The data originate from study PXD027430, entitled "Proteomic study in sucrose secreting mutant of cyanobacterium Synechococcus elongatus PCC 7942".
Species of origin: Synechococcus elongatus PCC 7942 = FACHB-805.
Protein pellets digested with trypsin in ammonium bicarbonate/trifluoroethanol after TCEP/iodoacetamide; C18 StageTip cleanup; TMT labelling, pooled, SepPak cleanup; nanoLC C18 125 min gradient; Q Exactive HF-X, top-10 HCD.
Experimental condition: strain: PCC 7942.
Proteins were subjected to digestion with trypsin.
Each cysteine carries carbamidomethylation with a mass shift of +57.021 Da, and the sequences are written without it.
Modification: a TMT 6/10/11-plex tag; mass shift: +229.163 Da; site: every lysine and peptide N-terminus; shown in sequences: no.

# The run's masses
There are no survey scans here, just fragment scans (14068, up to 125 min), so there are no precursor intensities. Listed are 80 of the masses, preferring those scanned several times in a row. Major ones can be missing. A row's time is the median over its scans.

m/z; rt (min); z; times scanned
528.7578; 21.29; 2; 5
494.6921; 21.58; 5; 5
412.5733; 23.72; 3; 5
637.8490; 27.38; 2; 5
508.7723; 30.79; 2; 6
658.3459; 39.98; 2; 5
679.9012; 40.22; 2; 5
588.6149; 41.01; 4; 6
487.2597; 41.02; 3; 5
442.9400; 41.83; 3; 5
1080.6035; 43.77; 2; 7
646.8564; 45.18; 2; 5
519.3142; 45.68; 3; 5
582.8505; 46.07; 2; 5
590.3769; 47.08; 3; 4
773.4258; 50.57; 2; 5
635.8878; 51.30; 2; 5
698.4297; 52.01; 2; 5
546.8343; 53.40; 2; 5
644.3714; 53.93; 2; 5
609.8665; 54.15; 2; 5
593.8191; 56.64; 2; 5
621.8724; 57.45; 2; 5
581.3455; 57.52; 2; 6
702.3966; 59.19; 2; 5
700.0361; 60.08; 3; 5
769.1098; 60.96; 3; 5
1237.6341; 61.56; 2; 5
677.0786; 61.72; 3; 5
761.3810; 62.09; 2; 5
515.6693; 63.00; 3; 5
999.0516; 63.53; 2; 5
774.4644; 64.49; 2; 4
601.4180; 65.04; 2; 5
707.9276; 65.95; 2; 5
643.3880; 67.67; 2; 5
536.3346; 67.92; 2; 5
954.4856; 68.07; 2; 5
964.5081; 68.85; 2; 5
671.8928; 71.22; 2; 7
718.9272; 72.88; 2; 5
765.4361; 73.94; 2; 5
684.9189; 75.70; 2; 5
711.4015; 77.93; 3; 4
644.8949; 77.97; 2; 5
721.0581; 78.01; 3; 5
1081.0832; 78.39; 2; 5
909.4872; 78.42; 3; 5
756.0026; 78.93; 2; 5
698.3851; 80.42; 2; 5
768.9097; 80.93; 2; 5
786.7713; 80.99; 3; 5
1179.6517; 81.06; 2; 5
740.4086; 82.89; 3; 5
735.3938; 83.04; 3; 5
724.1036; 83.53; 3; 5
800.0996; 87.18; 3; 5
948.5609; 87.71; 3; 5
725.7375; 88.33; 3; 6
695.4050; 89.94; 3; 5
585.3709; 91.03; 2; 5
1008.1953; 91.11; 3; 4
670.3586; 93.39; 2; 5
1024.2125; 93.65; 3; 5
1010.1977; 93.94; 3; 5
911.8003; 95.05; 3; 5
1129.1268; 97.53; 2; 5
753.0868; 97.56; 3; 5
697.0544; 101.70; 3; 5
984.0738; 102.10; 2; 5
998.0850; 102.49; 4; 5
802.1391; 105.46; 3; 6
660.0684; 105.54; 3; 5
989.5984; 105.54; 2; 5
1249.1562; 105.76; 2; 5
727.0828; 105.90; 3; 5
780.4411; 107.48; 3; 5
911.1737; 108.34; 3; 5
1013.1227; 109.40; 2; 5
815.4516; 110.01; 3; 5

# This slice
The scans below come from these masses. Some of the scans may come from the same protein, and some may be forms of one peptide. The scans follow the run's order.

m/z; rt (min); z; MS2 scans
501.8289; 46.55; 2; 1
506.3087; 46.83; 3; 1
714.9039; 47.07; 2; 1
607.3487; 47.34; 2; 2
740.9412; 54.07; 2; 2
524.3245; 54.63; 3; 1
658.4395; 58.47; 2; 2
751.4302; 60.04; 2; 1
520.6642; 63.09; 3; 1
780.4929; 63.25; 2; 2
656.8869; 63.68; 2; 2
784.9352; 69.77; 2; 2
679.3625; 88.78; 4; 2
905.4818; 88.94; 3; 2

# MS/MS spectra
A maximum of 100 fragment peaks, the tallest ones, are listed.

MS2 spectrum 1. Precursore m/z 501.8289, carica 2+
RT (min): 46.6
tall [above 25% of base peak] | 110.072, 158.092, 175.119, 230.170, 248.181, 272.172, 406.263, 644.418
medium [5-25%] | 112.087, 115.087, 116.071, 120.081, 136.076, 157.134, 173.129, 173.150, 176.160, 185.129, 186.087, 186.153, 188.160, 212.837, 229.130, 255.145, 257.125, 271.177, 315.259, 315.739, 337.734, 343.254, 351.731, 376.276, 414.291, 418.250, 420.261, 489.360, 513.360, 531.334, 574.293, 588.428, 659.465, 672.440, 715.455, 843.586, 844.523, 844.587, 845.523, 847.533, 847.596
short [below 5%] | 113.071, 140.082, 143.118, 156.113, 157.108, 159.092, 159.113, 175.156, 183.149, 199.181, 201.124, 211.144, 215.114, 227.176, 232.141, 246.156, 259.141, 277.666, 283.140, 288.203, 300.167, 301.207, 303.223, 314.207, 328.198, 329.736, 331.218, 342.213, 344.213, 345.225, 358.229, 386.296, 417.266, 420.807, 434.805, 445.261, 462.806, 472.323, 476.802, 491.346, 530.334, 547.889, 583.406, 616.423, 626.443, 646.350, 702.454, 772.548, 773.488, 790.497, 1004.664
Ranking:
* TSLLAIR 99%
From: Multidrug resistance protein MdtA-like alpha-helical hairpin domain-containing protein (Synpcc7942_2152, Q31L87)
Assigned peaks:
112.087,imm R-NH3
157.108,y1-H2O
158.092,y1-NH3
175.119,y1
230.170,intact tag
271.177,y2-NH3
288.203,y2
303.223,a1
314.207,SLL internal
331.218,b1
342.213,y3-NH3
418.250,b2
472.323,y4
531.334,b3
616.423,a4
644.418,b4
672.440,y6
715.455,b5

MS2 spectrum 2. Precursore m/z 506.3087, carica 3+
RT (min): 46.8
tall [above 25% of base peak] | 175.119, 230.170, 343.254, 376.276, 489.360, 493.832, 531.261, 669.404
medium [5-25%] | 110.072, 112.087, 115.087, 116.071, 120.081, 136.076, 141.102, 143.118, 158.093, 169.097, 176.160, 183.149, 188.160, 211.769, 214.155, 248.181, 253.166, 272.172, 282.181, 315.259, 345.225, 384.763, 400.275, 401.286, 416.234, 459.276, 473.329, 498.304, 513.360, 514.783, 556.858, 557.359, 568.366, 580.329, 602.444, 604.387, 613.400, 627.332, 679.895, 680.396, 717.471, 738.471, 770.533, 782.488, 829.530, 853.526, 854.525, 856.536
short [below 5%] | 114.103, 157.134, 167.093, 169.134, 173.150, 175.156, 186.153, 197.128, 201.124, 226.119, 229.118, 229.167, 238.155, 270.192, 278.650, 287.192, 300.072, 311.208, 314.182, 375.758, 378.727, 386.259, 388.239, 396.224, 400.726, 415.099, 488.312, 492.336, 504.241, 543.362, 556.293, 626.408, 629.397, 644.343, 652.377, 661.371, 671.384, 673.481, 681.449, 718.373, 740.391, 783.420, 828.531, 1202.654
Ranking:
* GEDLRLDLK 99%
From: Chaperone protein DnaJ (dnaJ, Q5N0G1)
Assigned peaks:
112.087,imm R-NH3
230.170,intact tag
287.192,b1
376.276,y1
388.239,a2
400.726,b5^2
416.234,b2
489.360,y2
493.832,y6^2
498.304,DLRL internal
514.783,b7^2
531.261,b3
604.387,y3
644.343,b4
717.471,y4
783.420,b5-NH3

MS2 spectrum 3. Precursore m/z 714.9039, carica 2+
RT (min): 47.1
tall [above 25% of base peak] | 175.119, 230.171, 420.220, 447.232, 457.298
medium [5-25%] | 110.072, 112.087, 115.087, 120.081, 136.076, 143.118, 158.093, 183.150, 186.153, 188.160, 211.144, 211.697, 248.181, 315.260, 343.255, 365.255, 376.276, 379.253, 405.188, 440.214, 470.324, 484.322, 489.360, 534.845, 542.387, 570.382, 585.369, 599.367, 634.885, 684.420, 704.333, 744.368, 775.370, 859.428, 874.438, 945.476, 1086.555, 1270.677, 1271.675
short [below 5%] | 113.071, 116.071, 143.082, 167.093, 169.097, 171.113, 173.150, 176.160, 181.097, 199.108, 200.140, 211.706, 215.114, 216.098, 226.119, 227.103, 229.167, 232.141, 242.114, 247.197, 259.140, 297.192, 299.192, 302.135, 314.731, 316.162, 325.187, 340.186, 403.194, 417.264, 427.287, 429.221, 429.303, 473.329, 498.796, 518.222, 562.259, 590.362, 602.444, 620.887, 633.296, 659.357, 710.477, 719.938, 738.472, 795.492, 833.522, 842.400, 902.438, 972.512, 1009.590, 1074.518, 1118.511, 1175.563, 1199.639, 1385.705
Ranking:
* INIPAGVDSGTR 99%
From: Chaperone protein DnaJ (dnaJ, Q5N0G1)
Assigned peaks:
112.087,imm R-NH3
158.093,y1-NH3
175.119,y1
226.119,PAG internal
230.171,intact tag
259.140,y2-NH3
302.135,VDS internal
315.260,a1
316.162,y3-NH3
325.187,NIP internal
343.255,b1
403.194,y4-NH3
420.220,y4
429.303,a2
440.214,PAGVD internal
457.298,b2
518.222,y5-NH3
542.387,a3
570.382,b3
710.477,a5
738.472,b5
744.368,y8-H2O
795.492,b6
842.400,y9-NH3
859.428,y9
972.512,y10
1009.590,b8
1086.555,y11

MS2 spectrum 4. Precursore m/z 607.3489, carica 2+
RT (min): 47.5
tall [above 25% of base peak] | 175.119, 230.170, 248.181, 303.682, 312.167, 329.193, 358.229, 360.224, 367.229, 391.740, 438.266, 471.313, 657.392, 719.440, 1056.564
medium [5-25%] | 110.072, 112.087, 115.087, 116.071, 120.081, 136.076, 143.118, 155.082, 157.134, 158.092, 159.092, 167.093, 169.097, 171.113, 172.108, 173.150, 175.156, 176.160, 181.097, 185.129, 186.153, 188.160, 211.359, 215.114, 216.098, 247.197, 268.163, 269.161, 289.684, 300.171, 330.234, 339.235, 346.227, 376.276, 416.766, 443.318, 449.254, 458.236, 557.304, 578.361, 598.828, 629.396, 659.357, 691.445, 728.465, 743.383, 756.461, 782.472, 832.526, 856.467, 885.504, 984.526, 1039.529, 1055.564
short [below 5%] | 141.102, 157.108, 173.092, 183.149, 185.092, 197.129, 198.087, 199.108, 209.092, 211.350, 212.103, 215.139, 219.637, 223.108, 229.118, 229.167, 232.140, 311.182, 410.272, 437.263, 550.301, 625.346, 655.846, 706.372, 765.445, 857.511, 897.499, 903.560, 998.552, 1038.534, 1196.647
Ranking:
* QLWVEPGR 99%
From: Large ribosomal subunit protein bL21 (rplU, Q9Z3H5)
Assigned peaks:
112.087,imm R-NH3
157.108,y1-H2O
158.092,y1-NH3
159.092,imm W
175.119,y1
215.114,y2-NH3
230.170,intact tag
232.140,y2
311.182,y3-H2O
312.167,y3-NH3
329.193,y3
330.234,a1
358.229,b1
443.318,a2
458.236,y4
471.313,b2
557.304,y5
629.396,a3
657.392,b3
728.465,a4
743.383,y6
756.461,b4
856.467,y7
857.511,a5
885.504,b5

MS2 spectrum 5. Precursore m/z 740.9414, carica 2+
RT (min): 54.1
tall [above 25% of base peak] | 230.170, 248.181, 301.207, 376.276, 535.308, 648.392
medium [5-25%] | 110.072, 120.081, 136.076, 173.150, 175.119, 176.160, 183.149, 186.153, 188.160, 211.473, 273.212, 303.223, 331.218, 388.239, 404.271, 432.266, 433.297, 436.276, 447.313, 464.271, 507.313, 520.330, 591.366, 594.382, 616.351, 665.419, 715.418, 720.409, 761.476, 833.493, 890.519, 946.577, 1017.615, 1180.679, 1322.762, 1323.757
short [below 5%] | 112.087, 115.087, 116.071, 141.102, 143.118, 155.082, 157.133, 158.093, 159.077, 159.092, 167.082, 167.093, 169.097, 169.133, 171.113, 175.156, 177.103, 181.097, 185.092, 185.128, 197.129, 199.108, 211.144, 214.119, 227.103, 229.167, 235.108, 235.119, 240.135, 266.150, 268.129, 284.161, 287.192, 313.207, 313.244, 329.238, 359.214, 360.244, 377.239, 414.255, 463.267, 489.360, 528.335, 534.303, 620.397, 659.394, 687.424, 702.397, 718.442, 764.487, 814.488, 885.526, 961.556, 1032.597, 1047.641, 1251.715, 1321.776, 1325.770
Ranking:
* AYAIIEASGK 99%
From: Large ribosomal subunit protein bL21 (rplU, Q9Z3H5)
Assigned peaks:
136.076,imm Y
230.170,intact tag
273.212,a1
301.207,b1
376.276,y1
433.297,y2
436.276,a2
464.271,b2
507.313,a3
520.330,y3
535.308,b3
591.366,y4
620.397,a4
648.392,b4
702.397,y5-H2O
720.409,y5
761.476,b5
833.493,y6
890.519,b6
946.577,y7
961.556,b7
1017.615,y8
1180.679,y9
Further peaks fit a co-eluting peptide: TTPSVVAFAK, charge 2, m/z 739.95; its peaks: b2 432.266, y2 447.313, y3 594.382, b4 616.351, y4 665.419, b5 715.418, y5 764.487, b6 814.488, b7 885.526, b8 1032.597, y8 1047.641

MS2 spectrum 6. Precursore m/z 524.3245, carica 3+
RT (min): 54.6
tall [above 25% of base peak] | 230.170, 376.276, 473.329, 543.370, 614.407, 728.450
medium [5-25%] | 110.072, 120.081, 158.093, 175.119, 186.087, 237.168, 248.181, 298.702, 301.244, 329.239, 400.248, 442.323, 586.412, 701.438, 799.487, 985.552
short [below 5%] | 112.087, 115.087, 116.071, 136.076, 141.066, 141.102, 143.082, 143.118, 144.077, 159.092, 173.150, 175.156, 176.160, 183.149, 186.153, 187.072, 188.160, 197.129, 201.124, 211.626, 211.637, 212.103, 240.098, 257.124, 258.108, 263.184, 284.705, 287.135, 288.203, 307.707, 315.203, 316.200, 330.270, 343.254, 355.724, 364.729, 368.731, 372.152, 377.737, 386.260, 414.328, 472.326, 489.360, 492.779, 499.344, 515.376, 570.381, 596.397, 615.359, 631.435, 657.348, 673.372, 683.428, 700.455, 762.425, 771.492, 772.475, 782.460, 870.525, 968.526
Ranking:
* VLTANAADLPK 99%
From: Large ribosomal subunit protein bL21 (rplU, Q9Z3H5)
Assigned peaks:
115.087,AA-CO internal
143.082,AA internal
158.093,AN-CO internal
186.087,AN internal
187.072,AD internal
230.170,intact tag
237.168,y2^2
257.124,ANA internal
258.108,AAD internal
287.135,TAN internal
301.244,a1
329.239,b1
372.152,NAAD internal
376.276,y1
377.737,y5-H2O^2
414.328,a2
442.323,b2
473.329,y2
515.376,a3
543.370,b3
586.412,y3
596.397,b4-H2O
614.407,b4
683.428,y4-H2O
700.455,a5
701.438,y4
728.450,b5
771.492,a6
772.475,y5
782.460,b6-NH3
799.487,b6
870.525,b7
968.526,b8-NH3
985.552,b8

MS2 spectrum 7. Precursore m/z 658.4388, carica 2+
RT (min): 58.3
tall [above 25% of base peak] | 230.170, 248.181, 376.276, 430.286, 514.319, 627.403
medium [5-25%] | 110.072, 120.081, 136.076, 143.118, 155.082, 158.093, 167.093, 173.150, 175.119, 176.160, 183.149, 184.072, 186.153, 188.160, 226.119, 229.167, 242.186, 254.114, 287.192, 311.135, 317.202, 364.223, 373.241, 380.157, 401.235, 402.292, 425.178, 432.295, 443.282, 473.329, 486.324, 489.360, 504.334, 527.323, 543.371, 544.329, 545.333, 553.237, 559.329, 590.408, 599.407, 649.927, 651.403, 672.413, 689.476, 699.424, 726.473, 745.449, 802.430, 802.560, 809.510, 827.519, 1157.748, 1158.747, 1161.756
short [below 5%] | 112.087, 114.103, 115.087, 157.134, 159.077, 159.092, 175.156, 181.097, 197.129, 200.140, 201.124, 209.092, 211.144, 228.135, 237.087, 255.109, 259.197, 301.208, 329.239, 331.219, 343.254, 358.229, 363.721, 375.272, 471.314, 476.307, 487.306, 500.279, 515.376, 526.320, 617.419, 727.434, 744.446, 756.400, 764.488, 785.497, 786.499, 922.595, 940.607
Ranking:
* GNLLVTIK 99%
From: Chaperone protein DnaJ (dnaJ, Q5N0G1)
Assigned peaks:
230.170,intact tag
259.197,a1
287.192,b1
373.241,a2
376.276,y1
401.235,b2
486.324,a3
489.360,y2
514.319,b3
590.408,y3
599.407,a4
627.403,b4
649.927,p-NH3^2
689.476,y4
726.473,b5
802.560,y5
809.510,b6-H2O
827.519,b6
922.595,b7-H2O
940.607,b7

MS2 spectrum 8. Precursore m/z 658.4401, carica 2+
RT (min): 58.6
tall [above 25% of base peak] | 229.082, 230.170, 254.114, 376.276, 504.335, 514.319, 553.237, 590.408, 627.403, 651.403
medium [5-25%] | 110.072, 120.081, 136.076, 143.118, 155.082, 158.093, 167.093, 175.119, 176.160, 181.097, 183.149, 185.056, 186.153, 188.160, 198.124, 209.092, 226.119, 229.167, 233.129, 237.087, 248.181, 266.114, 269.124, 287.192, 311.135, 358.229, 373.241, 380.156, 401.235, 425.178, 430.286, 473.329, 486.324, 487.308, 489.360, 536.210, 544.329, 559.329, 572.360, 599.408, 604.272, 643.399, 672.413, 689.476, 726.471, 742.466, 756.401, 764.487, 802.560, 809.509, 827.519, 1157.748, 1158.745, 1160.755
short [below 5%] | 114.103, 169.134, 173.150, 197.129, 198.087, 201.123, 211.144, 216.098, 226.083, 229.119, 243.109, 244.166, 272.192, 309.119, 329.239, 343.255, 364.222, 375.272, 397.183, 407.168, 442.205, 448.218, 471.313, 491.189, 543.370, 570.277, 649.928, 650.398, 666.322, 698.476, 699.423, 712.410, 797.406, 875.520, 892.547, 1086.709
The same precursor as scan 7 and at about the same time. Recurring here: scan 7's b4, b5, b6, y1, y2, y3, y4 and y5.
Ranking:
* GNLLVTIK 99%
From: Chaperone protein DnaJ (dnaJ, Q5N0G1)
Assigned peaks:
230.170,intact tag
287.192,b1
373.241,a2
376.276,y1
401.235,b2
486.324,a3
489.360,y2
514.319,b3
590.408,y3
599.408,a4
627.403,b4
649.928,p-NH3^2
689.476,y4
698.476,a5
726.471,b5
802.560,y5
809.509,b6-H2O
827.519,b6

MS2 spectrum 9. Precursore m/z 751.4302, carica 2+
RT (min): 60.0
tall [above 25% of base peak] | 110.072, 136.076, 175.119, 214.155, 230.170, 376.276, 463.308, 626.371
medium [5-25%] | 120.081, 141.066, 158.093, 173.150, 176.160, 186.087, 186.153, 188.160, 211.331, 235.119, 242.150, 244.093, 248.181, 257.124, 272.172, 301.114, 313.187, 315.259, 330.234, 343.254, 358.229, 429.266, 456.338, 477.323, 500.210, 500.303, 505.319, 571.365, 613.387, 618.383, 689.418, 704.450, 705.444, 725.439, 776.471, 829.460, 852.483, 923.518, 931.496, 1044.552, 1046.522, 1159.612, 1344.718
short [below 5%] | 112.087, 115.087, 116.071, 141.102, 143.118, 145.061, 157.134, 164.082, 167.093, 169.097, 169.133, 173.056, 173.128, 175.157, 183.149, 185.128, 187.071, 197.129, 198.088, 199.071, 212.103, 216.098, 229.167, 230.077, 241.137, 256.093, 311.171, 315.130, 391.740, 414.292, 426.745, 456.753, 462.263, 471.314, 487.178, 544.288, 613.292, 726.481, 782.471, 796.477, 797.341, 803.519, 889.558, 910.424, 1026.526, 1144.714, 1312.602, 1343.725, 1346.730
Ranking:
* LLDGSNTNILGR 90%
From: Multidrug resistance protein MdtA-like alpha-helical hairpin domain-containing protein (Synpcc7942_2152, Q31L87)
Assigned peaks:
112.087,imm R-NH3
158.093,y1-NH3
175.119,y1
230.170,intact tag
315.259,a1
343.254,b1
456.338,b2
571.365,b3
829.460,b6
931.496,y9
1044.552,b8
1046.522,y10
1159.612,y11
Further peaks fit a co-eluting peptide: QAALLASIEK, charge 2, m/z 751.47; its peaks: y1 376.276, b2 429.266, b3 500.303, y2 505.319, b4 613.387, y5 776.471, y6 889.558, y9 1144.714

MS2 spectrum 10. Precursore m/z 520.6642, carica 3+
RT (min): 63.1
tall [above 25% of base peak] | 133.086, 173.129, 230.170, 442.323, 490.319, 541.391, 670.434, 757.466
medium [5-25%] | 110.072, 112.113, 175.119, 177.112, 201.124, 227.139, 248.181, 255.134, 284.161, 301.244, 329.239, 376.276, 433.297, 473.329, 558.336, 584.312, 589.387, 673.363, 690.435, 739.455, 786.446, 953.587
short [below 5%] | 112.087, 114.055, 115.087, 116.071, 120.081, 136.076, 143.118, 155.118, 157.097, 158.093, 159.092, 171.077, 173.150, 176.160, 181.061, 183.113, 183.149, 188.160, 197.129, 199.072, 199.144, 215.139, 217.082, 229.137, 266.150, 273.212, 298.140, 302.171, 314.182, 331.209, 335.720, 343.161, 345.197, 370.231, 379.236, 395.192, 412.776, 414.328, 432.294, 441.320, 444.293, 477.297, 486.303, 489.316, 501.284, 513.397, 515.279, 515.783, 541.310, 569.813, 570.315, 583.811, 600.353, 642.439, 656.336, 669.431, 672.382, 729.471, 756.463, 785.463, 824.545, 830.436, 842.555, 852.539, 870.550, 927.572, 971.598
Ranking:
* VLVESITVGGK 99%
From: Large ribosomal subunit protein bL21 (rplU, Q9Z3H5)
Assigned peaks:
157.097,VG internal
173.129,SI-CO internal
183.113,SI-H2O internal
197.129,IT-H2O internal
199.072,ES-H2O internal
201.124,SI internal
215.139,IT internal
217.082,ES internal
230.170,intact tag
284.161,SIT-H2O internal
301.244,a1
302.171,SIT internal
329.239,b1
376.276,y1
414.328,a2
433.297,y2
442.323,b2
490.319,y3
513.397,a3
541.391,b3
589.387,y4
642.439,a4
670.434,b4
690.435,y5
729.471,a5
739.455,b5-H2O
757.466,b5
842.555,a6
852.539,b6-H2O
870.550,b6
953.587,b7-H2O
971.598,b7

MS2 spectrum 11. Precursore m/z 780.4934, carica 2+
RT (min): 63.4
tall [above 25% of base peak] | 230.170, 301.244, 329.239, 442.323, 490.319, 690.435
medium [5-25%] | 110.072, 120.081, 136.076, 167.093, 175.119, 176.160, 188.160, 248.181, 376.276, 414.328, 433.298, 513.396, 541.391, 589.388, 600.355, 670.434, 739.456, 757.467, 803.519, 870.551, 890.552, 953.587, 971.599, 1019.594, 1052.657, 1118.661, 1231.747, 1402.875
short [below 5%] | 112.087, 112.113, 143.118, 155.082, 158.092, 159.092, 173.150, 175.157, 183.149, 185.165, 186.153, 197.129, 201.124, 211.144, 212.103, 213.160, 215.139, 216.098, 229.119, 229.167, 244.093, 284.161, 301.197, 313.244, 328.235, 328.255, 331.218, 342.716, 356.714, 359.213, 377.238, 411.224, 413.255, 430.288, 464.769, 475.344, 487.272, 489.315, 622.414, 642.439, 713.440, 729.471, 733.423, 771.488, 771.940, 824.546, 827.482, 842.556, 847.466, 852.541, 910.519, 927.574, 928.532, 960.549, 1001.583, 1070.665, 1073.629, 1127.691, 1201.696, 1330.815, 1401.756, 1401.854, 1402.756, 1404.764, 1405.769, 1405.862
The same neutral mass as scan 10, at another charge and at about the same time. Shared peaks include scan 10's b5, b6, b7, y1, y2, y3, y4 and y5.
Ranking:
* VLVESITVGGK 99%
From: Large ribosomal subunit protein bL21 (rplU, Q9Z3H5)
Assigned peaks:
185.165,LV-CO internal
197.129,IT-H2O internal
201.124,SI internal
213.160,LV internal
215.139,IT internal
229.119,VE internal
230.170,intact tag
301.244,a1
329.239,b1
376.276,y1
414.328,a2
433.298,y2
442.323,b2
490.319,y3
513.396,a3
541.391,b3
589.388,y4
642.439,a4
670.434,b4
690.435,y5
729.471,a5
739.456,b5-H2O
757.467,b5
771.488,p-H2O^2
803.519,y6
842.556,a6
852.541,b6-H2O
870.551,b6
890.552,y7
953.587,b7-H2O
971.599,b7
1001.583,y8-H2O
1019.594,y8
1052.657,b8-H2O
1070.665,b8
1118.661,y9
1127.691,b9
1231.747,y10

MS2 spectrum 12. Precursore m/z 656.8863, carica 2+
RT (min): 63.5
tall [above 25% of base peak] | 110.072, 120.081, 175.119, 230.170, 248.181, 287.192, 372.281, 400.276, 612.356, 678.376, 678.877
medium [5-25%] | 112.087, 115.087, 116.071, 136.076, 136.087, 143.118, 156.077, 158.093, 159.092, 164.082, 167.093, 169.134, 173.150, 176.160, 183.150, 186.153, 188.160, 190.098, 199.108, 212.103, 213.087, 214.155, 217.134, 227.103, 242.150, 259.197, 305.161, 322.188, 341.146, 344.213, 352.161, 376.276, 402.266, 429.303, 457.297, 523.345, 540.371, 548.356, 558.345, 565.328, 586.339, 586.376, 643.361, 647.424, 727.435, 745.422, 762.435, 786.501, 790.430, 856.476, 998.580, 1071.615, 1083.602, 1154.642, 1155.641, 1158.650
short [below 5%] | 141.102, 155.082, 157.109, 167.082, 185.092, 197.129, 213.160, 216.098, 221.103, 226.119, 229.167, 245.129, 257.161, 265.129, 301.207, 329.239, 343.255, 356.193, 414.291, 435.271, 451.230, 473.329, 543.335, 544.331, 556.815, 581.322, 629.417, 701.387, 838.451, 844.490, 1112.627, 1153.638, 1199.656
Ranking:
* GGIEGFFK 99%
From: Chaperone protein DnaJ (dnaJ, Q5N0G1)
Assigned peaks:
120.081,imm F
230.170,intact tag
259.197,a1
287.192,b1
344.213,b2
376.276,y1
429.303,a3
457.297,b3
523.345,y2
558.345,a4
586.339,b4
643.361,b5
727.435,y4
762.435,a6
790.430,b6
856.476,y5
Further peaks fit a co-eluting peptide: GIPDPENPDRVLLFR, charge 3, m/z 656.37; its peaks: y1 175.119, y2 322.188, b2 400.276, y3 435.271, y4 548.356, b4 612.356, y5 647.424, b6 838.451

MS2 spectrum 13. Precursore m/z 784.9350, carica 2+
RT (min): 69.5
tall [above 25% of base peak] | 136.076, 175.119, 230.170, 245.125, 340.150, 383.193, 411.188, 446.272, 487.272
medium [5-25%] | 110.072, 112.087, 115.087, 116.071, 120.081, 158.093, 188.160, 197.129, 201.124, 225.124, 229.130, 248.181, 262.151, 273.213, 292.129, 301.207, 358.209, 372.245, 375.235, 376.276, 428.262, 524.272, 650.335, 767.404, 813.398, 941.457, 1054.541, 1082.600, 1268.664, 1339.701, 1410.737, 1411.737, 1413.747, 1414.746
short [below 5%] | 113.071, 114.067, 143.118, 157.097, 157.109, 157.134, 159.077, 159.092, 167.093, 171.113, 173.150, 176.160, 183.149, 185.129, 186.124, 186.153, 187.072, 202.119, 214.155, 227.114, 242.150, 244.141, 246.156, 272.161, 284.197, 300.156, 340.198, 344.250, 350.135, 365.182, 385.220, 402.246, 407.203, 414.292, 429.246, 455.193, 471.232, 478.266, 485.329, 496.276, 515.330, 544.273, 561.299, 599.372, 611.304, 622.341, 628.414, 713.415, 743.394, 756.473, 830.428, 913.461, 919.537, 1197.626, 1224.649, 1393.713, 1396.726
Ranking:
* AADYYQLLGVAR 99%
From: Chaperone protein DnaJ (dnaJ, Q5N0G1)
Assigned peaks:
112.087,imm R-NH3
136.076,imm Y
157.109,y1-H2O
158.093,y1-NH3
175.119,y1
229.130,y2-NH3
230.170,intact tag
246.156,y2
273.213,a1
284.197,LLG internal
301.207,b1
344.250,a2
350.135,ADY internal
372.245,b2
385.220,y4-NH3
402.246,y4
455.193,YYQ internal
487.272,b3
515.330,y5
622.341,a4
628.414,y6
650.335,b4
756.473,y7
813.398,b5
913.461,a6
919.537,y8
941.457,b6
1054.541,b7
1082.600,y9
1197.626,y10
1224.649,b9
1268.664,y11

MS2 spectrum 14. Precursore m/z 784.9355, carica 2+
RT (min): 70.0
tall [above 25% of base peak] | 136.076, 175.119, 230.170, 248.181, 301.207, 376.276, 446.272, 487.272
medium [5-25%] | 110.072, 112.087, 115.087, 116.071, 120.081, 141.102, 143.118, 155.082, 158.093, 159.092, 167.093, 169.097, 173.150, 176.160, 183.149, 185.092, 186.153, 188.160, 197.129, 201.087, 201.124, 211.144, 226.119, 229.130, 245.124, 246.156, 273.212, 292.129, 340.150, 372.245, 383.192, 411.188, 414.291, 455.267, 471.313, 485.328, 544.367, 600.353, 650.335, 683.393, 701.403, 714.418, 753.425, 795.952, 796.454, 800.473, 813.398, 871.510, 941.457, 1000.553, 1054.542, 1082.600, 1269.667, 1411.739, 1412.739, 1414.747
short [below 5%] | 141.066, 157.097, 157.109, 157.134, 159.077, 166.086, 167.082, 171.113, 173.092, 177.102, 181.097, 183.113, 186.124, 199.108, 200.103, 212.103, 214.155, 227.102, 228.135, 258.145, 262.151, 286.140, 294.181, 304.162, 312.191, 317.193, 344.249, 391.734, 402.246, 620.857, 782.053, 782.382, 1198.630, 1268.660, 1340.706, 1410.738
Same precursor as scan 13 and at about the same time. Shared peaks include that scan's b5, b6, b7, y1, y2, y4, y9 and y11.
Ranking:
* AADYYQLLGVAR 99%
From: Chaperone protein DnaJ (dnaJ, Q5N0G1)
Assigned peaks:
112.087,imm R-NH3
136.076,imm Y
157.109,y1-H2O
158.093,y1-NH3
175.119,y1
228.135,GVA internal
229.130,y2-NH3
230.170,intact tag
246.156,y2
273.212,a1
301.207,b1
344.249,a2
372.245,b2
402.246,y4
487.272,b3
650.335,b4
813.398,b5
941.457,b6
1054.542,b7
1082.600,y9
1268.660,y11
1269.667,y11 iso1

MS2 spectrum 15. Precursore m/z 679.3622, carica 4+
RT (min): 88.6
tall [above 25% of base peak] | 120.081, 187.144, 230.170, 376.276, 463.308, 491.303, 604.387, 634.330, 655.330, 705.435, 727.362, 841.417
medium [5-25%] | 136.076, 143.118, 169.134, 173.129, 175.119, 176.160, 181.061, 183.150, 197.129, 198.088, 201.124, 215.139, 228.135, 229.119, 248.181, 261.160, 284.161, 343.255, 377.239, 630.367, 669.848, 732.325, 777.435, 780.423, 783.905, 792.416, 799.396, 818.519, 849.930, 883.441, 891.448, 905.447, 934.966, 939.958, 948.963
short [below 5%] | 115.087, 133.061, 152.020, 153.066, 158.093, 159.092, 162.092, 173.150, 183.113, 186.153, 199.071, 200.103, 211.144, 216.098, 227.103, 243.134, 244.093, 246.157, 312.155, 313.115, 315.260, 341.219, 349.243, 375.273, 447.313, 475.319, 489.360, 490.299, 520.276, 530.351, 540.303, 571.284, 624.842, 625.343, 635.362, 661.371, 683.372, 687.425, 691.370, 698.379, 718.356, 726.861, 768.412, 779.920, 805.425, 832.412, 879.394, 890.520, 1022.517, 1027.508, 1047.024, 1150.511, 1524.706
Ranking:
* FYDLDRLDADLDQSLTLDK 99%
From: Large ribosomal subunit protein bL21 (rplU, Q9Z3H5)
Assigned peaks:
120.081,imm F
136.076,imm Y
173.129,SL-CO internal
183.113,SL-H2O internal
187.144,LT-CO internal
197.129,LT-H2O internal
198.088,QS-H2O internal
201.124,SL internal
215.139,LT internal
216.098,QS internal
229.119,DL internal
230.170,intact tag
244.093,DQ internal
246.157,y2^2
349.243,a1
376.276,y1
377.239,b1
491.303,y2
520.276,b6^2
540.303,b2
604.387,y3
634.330,b8^2
655.330,b3
669.848,b9^2
687.425,y4-H2O
705.435,y4
718.356,b10-H2O^2
727.362,b10^2
768.412,b4
783.905,b11^2
818.519,y5
832.412,b12-H2O^2
841.417,b12^2
883.441,b5
905.447,b13^2
939.958,b14-H2O^2
948.963,b14^2
1022.517,b6-NH3
1047.024,b16-H2O^2

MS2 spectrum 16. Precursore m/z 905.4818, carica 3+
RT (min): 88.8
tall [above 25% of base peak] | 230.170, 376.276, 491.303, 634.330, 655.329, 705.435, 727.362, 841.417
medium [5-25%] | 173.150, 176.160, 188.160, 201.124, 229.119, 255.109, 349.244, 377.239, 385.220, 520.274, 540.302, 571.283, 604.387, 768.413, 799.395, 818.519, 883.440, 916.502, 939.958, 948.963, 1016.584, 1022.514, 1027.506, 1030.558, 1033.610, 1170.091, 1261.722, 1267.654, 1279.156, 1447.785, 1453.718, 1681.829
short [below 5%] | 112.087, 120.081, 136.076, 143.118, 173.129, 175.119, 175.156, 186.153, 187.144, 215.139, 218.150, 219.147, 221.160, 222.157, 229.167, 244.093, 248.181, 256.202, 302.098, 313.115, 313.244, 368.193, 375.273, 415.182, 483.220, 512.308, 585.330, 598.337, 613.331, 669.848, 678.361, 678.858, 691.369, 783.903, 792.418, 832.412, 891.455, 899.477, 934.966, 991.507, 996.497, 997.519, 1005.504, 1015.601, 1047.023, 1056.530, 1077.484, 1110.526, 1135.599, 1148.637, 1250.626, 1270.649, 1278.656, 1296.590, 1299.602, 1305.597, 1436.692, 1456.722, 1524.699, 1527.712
The same neutral mass as scan 15, in a different charge state and at about the same time. Recurring here: that scan's b11^2, b12^2, b14^2, y1, y2, y3, y4 and y5.
Ranking:
* FYDLDRLDADLDQSLTLDK 99%
From: Large ribosomal subunit protein bL21 (rplU, Q9Z3H5)
Assigned peaks:
112.087,imm R-NH3
120.081,imm F
136.076,imm Y
173.129,SL-CO internal
187.144,LT-CO internal
201.124,SL internal
215.139,LT internal
229.119,DL internal
230.170,intact tag
244.093,DQ internal
302.098,DAD internal
349.244,a1
376.276,y1
377.239,b1
385.220,LDR internal
415.182,LDAD internal
491.303,y2
512.308,a2
520.274,b6^2
540.302,b2
604.387,y3
634.330,b8^2
655.329,b3
669.848,b9^2
705.435,y4
727.362,b10^2
768.413,b4
783.903,b11^2
818.519,y5
832.412,b12-H2O^2
841.417,b12^2
883.440,b5
899.477,p-H2O^3
916.502,y14^2
939.958,b14-H2O^2
948.963,b14^2
996.497,b15-H2O^2
1005.504,b15^2
1015.601,y7-H2O
1016.584,y7-NH3
1022.514,b6-NH3
1030.558,y16^2
1033.610,y7
1047.023,b16-H2O^2
1135.599,b7-NH3
1148.637,y8
1170.091,b18^2
1250.626,b8-NH3
1261.722,y9
1267.654,b8
1436.692,b10-NH3
1447.785,y11
1453.718,b10
1681.829,b12

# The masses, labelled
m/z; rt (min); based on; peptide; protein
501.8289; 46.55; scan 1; TSLLAIR; Multidrug resistance protein MdtA-like alpha-helical hairpin domain-containing protein (Q31L87)
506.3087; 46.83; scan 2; GEDLRLDLK; dnaJ
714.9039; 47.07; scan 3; INIPAGVDSGTR; dnaJ
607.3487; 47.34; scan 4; QLWVEPGR; rplU
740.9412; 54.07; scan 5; AYAIIEASGK; rplU
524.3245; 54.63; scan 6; VLTANAADLPK; rplU
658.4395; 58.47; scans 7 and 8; GNLLVTIK; dnaJ
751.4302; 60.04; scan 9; LLDGSNTNILGR; Multidrug resistance protein MdtA-like alpha-helical hairpin domain-containing protein (Q31L87)
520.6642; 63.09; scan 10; VLVESITVGGK; rplU
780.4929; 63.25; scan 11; VLVESITVGGK; rplU
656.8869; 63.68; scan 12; GGIEGFFK; dnaJ
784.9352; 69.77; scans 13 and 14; AADYYQLLGVAR; dnaJ
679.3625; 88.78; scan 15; FYDLDRLDADLDQSLTLDK; rplU
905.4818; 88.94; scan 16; FYDLDRLDADLDQSLTLDK; rplU

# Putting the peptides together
- Scans 1 and 9: 2 peptides of Multidrug resistance protein MdtA-like alpha-helical hairpin domain-containing protein (Synpcc7942_2152, Q31L87). These scans cover residues 220-226 and 348-359 of its 419 residues.
- Scans 2, 3, 7, 8, 12, 13 and 14: 5 peptides of Chaperone protein DnaJ (dnaJ, Q5N0G1). These scans cover residues 2-13, 118-126, 222-233, 328-335 and 364-371 of its 376 residues.
- Scans 4, 5, 6, 10, 11, 15 and 16: 5 peptides of Large ribosomal subunit protein bL21 (rplU, Q9Z3H5). These scans cover residues 2-38 and 97-118 of its 127 residues.